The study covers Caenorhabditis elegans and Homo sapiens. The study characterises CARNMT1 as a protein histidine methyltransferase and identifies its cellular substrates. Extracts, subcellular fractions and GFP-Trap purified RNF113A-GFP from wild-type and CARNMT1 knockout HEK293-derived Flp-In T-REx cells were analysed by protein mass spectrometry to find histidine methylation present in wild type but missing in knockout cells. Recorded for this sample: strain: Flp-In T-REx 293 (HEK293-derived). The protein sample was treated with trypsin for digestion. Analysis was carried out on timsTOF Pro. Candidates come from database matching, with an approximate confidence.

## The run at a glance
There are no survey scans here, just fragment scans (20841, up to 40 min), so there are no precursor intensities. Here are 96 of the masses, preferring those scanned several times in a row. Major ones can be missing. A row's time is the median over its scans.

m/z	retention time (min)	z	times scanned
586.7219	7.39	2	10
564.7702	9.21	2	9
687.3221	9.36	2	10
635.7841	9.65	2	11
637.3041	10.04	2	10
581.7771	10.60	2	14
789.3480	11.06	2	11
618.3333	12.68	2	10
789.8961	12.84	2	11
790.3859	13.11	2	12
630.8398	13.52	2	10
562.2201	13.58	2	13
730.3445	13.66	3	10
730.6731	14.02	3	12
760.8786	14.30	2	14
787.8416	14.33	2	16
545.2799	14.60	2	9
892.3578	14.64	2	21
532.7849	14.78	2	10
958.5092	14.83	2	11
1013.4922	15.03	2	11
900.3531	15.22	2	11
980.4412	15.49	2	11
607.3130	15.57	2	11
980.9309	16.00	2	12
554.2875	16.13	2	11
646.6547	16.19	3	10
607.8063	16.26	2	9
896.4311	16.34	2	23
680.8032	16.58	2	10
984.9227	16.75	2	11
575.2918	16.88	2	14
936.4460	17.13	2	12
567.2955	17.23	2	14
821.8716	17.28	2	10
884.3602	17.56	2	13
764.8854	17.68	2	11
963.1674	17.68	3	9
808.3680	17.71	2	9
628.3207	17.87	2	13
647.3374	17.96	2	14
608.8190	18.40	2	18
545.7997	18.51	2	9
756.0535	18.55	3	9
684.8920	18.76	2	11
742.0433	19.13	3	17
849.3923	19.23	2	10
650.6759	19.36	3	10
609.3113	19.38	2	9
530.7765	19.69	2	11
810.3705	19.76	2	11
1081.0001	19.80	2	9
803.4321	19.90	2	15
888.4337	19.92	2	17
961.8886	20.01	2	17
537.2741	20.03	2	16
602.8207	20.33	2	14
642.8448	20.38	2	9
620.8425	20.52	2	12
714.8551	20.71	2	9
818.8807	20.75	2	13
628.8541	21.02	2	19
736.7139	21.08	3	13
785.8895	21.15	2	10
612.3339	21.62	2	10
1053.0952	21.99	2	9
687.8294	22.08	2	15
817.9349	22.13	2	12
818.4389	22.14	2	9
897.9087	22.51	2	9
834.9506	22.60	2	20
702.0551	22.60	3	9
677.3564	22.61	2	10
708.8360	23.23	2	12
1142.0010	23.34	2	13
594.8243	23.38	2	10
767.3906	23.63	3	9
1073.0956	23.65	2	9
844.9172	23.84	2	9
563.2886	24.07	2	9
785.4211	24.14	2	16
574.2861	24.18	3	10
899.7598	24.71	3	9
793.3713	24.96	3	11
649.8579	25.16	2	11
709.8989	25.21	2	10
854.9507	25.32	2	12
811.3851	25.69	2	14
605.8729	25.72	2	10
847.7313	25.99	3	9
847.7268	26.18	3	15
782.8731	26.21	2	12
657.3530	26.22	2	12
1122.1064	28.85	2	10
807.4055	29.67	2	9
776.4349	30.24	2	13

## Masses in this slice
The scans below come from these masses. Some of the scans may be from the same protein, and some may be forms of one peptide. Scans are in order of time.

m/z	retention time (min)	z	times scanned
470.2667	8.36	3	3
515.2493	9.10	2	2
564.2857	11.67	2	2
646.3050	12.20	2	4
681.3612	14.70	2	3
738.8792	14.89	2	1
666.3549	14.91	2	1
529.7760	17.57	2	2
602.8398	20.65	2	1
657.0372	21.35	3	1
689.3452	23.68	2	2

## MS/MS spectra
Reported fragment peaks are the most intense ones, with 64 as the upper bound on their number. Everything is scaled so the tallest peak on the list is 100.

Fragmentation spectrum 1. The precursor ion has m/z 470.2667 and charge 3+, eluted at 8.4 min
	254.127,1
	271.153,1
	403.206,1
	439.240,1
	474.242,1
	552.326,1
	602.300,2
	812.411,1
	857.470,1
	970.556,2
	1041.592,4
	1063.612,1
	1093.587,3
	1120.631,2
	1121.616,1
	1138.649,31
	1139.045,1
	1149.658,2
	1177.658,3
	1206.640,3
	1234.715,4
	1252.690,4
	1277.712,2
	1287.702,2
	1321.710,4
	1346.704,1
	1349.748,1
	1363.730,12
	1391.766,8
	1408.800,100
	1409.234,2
Proposed peptide: not identified

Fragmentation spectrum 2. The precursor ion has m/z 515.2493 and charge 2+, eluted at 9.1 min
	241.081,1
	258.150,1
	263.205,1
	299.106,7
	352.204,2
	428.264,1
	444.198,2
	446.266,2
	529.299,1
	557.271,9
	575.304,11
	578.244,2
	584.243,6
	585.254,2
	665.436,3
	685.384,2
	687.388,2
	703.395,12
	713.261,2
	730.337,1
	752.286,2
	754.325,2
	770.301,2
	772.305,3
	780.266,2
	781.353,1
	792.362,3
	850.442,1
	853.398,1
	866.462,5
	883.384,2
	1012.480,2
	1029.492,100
Proposed peptide: M[Dioxidation]YKEEGLK
Match probability: 0.90
Source protein: Solute carrier family 25 member 3 (SLC25A3, Q00325, Homo sapiens)
Fragment annotation: a2 299.106 | y6++ 352.204 | y4 446.266 | y5 575.304 | b4 584.243 | y6-H2O 685.384 | y6 703.395 | b6-H2O 752.286 | b6 770.301 | y7 866.462 | b7 883.384 | parent 1029.492

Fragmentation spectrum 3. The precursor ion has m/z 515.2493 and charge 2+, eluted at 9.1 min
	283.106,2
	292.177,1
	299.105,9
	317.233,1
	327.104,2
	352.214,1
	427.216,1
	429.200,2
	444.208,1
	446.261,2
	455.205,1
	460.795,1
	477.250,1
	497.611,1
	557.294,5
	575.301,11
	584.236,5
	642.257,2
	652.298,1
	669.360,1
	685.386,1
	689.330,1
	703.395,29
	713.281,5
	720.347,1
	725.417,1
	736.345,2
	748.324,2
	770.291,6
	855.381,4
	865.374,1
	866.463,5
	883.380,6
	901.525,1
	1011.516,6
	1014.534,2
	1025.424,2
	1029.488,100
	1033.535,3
The same precursor as scan 2 and at about the same time. Shared peaks include that scan's b4, b6, b7, y4, y5, y6 and y7.
Proposed peptide: M[Dioxidation]YKEEGLK
Match probability: 0.90
Source protein: Solute carrier family 25 member 3 (SLC25A3, Q00325, Homo sapiens)
Fragment annotation: a2 299.105 | b2 327.104 | int. KEEG 444.208 | y4 446.261 | y5-H2O 557.294 | y5 575.301 | b4 584.236 | y6-H2O 685.386 | y6 703.395 | b5 713.281 | b6 770.291 | b7-H2O 865.374 | y7 866.463 | b7 883.380 | parent 1029.488

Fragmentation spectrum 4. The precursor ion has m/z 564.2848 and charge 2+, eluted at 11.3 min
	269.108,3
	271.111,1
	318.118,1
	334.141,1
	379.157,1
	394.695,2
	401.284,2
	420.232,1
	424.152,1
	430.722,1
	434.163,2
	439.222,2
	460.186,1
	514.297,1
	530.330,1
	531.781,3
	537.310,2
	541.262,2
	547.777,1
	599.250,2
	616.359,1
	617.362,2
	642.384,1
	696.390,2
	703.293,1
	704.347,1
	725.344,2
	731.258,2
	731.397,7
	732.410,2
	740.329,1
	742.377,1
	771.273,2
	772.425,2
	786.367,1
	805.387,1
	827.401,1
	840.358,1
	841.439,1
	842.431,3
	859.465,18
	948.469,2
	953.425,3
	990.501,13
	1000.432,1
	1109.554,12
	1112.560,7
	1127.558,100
Proposed peptide: HMQNSEIIR
Match probability: 0.99
Source protein: Cohesin subunit SA-2 (STAG2, Q8N3U4, Homo sapiens)
Fragment annotation: b2 269.108 | b3-H2O 379.157 | y3 401.284 | y4 530.330 | y5 617.362 | y6 731.397 | b7 840.358 | y7-H2O 841.439 | y7-NH3 842.431 | y7 859.465 | y8 990.501 | parent 1127.558

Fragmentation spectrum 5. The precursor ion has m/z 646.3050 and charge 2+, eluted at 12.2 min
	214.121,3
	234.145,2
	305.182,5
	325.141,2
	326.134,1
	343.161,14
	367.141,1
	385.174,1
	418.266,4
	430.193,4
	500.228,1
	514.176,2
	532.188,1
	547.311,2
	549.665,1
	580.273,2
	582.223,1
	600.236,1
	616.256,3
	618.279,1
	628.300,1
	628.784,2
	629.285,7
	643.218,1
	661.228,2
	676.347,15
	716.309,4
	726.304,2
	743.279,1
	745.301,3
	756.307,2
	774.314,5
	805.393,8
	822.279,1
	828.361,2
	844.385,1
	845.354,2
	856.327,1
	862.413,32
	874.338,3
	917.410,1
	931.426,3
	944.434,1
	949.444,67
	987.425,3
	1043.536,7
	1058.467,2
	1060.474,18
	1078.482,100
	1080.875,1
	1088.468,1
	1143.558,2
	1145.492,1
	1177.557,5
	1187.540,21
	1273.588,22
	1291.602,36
Proposed peptide: NVESGEEELASK
Match probability: 0.99
Source protein: Serine/threonine-protein phosphatase PGAM5, mitochondrial (PGAM5, Q96HS1, Homo sapiens)
Fragment annotation: b2 214.121 | y2 234.145 | y3 305.182 | b3-NH3 326.134 | b3 343.161 | y4 418.266 | b4 430.193 | y5 547.311 | y11-H2O++ 580.273 | b6 616.256 | y6 676.347 | b7 745.301 | y7 805.393 | b8-H2O 856.327 | y8 862.413 | b8 874.338 | y9-H2O 931.426 | y9 949.444 | b9 987.425 | b10 1058.467 | y10-H2O 1060.474 | y10 1078.482 | b11 1145.492 | y11 1177.557 | parent 1291.602

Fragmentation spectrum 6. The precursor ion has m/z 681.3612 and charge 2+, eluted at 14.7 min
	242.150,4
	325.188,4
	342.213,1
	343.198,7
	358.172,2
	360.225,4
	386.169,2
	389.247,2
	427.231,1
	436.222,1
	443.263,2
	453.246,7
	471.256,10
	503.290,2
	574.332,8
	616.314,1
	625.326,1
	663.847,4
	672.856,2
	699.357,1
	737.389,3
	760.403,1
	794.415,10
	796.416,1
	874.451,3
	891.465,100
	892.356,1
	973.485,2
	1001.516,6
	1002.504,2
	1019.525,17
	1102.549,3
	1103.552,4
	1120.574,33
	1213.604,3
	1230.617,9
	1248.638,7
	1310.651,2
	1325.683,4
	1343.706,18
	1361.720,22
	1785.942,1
Proposed peptide: IQTQPGYANTLR
Match probability: 0.99
Source protein: Solute carrier family 25 member 3 (SLC25A3, Q00325, Homo sapiens)
Fragment annotation: b2 242.150 | b3-H2O 325.188 | b3 343.198 | int. QTQ 358.172 | y3 389.247 | a4 443.263 | b4-H2O 453.246 | b4 471.256 | y4 503.290 | y5 574.332 | y11-NH3++ 616.314 | b6 625.326 | parent-NH3++ 672.856 | y6 737.389 | y7 794.415 | y8-NH3 874.451 | y8 891.465 | b9 973.485 | y9-H2O 1001.516 | y9-NH3 1002.504 | y9 1019.525 | y10-H2O 1102.549 | y10-NH3 1103.552 | y10 1120.574 | y11-H2O 1230.617 | y11 1248.638 | parent 1361.720

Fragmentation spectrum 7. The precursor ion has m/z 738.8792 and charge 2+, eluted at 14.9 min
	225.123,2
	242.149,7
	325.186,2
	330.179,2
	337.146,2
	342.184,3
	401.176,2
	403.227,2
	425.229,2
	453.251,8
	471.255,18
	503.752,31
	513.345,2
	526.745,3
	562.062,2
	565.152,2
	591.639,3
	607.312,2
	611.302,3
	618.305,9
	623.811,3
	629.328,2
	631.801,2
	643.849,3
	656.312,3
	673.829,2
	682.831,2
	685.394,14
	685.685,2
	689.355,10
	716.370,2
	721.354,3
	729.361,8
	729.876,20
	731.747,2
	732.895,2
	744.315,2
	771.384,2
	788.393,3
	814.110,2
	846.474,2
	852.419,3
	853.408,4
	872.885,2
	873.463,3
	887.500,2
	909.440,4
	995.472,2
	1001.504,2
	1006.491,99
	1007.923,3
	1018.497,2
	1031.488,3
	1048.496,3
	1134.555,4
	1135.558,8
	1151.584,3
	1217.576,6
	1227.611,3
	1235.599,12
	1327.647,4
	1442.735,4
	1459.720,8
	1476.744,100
Relative to scan 6, this peptide measures about 115.04 Da heavier. The peaks in common include scan 6's b2 and b4. Moved by the same mass: that scan's y5 to 689.355 (y6 here), y6 to 852.419 (y7 here), y7 to 909.440 (y8 here), y8 to 1006.491 (y9 here), y9 to 1134.555 (y10 here).
Proposed peptide: IQTQPGYANTLRD
Match probability: 0.99
Source protein: Solute carrier family 25 member 3 (SLC25A3, Q00325, Homo sapiens)
Fragment annotation: b2-NH3 225.123 | b2 242.149 | b3-H2O 325.186 | y3 403.227 | b4 471.255 | y9++ 503.752 | b6-H2O 607.312 | y11++ 618.305 | y6 689.355 | parent-H2O++ 729.876 | b7 788.393 | y7 852.419 | y8 909.440 | y9 1006.491 | y10 1134.555 | y11-H2O 1217.576 | y11 1235.599 | parent 1476.744

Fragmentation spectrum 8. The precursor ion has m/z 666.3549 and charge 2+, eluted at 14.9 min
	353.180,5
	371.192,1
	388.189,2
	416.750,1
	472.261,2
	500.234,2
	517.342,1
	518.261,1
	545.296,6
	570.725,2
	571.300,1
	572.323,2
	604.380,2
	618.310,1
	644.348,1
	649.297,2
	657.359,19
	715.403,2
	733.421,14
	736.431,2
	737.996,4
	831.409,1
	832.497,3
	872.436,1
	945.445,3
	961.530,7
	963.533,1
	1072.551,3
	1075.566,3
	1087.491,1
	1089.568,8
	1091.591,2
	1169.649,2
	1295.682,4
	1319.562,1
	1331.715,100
Proposed peptide: ELQEVESTLKR
Match probability: 0.99
Source protein: Neugrin (NGRN, Q9NPE2, Homo sapiens)
Fragment annotation: b3-H2O 353.180 | b3 371.192 | y7++ 416.750 | y8-H2O++ 472.261 | b4 500.234 | y4 517.342 | y9++ 545.296 | y5 604.380 | parent-H2O++ 657.359 | y6-H2O 715.403 | y6 733.421 | y7 832.497 | y8 961.530 | y9-NH3 1072.551 | parent 1331.715

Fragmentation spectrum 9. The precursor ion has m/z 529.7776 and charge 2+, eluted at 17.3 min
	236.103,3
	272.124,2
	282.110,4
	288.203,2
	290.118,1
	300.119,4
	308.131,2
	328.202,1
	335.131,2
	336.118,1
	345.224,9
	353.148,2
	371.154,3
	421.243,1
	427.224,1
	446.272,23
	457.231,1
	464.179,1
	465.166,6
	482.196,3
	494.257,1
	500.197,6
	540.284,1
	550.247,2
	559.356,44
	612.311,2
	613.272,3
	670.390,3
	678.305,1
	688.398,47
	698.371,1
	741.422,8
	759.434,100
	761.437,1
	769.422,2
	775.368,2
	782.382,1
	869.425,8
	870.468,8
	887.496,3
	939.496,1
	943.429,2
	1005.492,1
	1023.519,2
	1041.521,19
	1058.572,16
Proposed peptide: [Acetyl]-EQAELTGLR
Match probability: 0.85
Source protein: Serine/threonine-protein phosphatase PGAM5, mitochondrial (PGAM5, Q96HS1, Homo sapiens)
Fragment annotation: a2 272.124 | b2-H2O 282.110 | y2 288.203 | b2 300.119 | y3 345.224 | b3-H2O 353.148 | b3 371.154 | y4 446.272 | b4 500.197 | y5 559.356 | y6-H2O 670.390 | y6 688.398 | y7-H2O 741.422 | y7 759.434 | y8-NH3 870.468 | y8 887.496

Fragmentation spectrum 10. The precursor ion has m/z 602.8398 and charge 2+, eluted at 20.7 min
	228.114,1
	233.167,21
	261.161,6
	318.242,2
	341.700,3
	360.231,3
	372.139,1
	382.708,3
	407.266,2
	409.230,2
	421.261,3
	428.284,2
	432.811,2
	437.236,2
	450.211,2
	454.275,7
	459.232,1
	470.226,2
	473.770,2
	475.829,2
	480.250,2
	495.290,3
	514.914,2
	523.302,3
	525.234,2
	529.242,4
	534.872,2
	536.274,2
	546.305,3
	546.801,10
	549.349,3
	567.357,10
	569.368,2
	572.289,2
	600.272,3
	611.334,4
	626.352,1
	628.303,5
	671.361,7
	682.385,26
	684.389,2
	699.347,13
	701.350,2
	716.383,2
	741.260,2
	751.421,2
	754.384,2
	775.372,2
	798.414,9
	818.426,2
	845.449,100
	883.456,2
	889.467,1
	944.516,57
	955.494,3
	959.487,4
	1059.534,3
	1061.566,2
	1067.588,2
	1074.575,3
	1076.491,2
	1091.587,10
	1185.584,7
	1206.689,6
Proposed peptide: LFVYDLHAVK
Match probability: 0.99
Source protein: Ubiquitin-associated domain-containing protein 2 (UBAC2, Q8NBM4, Homo sapiens)
Fragment annotation: a2 233.167 | b2 261.161 | y6++ 341.700 | b3 360.231 | y4 454.275 | b8++ 480.250 | int. FVYD 525.234 | int. YDLH 529.242 | y9++ 546.305 | y5 567.357 | y6 682.385 | y7 845.449 | y8 944.516 | b8 959.487 | y9-NH3 1074.575 | y9 1091.587

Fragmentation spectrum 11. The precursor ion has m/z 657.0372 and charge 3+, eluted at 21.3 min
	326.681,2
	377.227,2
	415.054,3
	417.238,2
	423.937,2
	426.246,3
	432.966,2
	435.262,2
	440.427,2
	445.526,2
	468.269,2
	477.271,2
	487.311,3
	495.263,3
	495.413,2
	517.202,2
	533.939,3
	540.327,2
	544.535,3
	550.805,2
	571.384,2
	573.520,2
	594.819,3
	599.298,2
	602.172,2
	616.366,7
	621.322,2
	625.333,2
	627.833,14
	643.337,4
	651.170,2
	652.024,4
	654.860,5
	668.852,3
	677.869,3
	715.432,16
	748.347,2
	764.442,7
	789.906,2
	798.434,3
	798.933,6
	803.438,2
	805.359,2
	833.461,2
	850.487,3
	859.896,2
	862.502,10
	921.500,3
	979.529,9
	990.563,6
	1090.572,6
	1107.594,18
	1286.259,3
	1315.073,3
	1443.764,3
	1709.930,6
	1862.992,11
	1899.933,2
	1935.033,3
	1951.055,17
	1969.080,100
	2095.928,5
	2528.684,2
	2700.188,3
Proposed peptide: KTQHGVLSQQFVELINK
Match probability: 0.99
Source protein: Syntaxin-4 (STX4, Q12846, Homo sapiens)
Fragment annotation: b8-H2O++ 417.238 | b8++ 426.246 | b4 495.263 | y9-H2O++ 550.805 | y10-NH3++ 594.819 | y5 616.366 | b11++ 627.833 | b12-NH3++ 668.852 | y6 715.432 | b7 764.442 | b14-NH3++ 789.906 | b14++ 798.434 | b8-H2O 833.461 | y7 862.502 | b9 979.529 | y8 990.563 | b10-NH3 1090.572 | b10 1107.594 | parent 1969.080

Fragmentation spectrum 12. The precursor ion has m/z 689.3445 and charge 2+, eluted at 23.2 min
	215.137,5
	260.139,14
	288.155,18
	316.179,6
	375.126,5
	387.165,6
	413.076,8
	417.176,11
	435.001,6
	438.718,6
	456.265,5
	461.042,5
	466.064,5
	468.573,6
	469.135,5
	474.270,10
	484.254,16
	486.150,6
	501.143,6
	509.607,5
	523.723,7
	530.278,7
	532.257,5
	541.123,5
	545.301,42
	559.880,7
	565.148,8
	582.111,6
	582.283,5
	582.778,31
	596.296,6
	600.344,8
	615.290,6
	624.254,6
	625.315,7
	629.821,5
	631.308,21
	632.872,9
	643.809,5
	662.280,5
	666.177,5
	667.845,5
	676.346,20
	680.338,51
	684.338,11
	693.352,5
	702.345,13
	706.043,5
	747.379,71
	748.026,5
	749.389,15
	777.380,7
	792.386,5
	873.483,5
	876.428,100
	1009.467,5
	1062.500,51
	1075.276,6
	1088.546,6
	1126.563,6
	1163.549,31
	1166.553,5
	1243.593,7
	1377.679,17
Proposed peptide: TLTWEAMEQIR
Match probability: 0.99
Source protein: Neugrin (NGRN, Q9NPE2, Homo sapiens)
Fragment annotation: b2 215.137 | int. WEA 387.165 | int. TWE 417.176 | y7++ 438.718 | b4-H2O 484.254 | y4 545.301 | y9++ 582.283 | y10-H2O++ 629.821 | b5 631.308 | y5 676.346 | parent-H2O++ 680.338 | b6-H2O 684.338 | b6 702.345 | y6 747.379 | y7 876.428 | y8 1062.500 | y9 1163.549 | parent 1377.679

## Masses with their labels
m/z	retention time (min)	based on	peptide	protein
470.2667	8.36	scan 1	not assigned	-
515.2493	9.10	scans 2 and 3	M[Dioxidation]YKEEGLK	SLC25A3
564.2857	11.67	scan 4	HMQNSEIIR	STAG2
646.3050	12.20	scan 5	NVESGEEELASK	PGAM5
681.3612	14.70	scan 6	IQTQPGYANTLR	SLC25A3
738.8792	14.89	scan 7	IQTQPGYANTLRD	SLC25A3
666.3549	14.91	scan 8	ELQEVESTLKR	NGRN
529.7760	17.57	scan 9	[Acetyl]-EQAELTGLR	PGAM5
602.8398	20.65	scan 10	LFVYDLHAVK	UBAC2
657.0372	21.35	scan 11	KTQHGVLSQQFVELINK	STX4
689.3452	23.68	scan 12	TLTWEAMEQIR	NGRN

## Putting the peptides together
- Scans 2, 3, 6 and 7: 3 peptides of Solute carrier family 25 member 3 (SLC25A3, Q00325, Homo sapiens). These scans cover residues 190-202 and 207-214 of its 362 residues.
- Scans 5 and 9: 2 peptides of Serine/threonine-protein phosphatase PGAM5, mitochondrial (PGAM5, Q96HS1, Homo sapiens). These scans cover residues 77-88 and 126-134 of its 289 residues.
- Scans 8 and 12: 2 peptides of Neugrin (NGRN, Q9NPE2, Homo sapiens). These scans cover residues 49-59 and 82-92 of its 291 residues.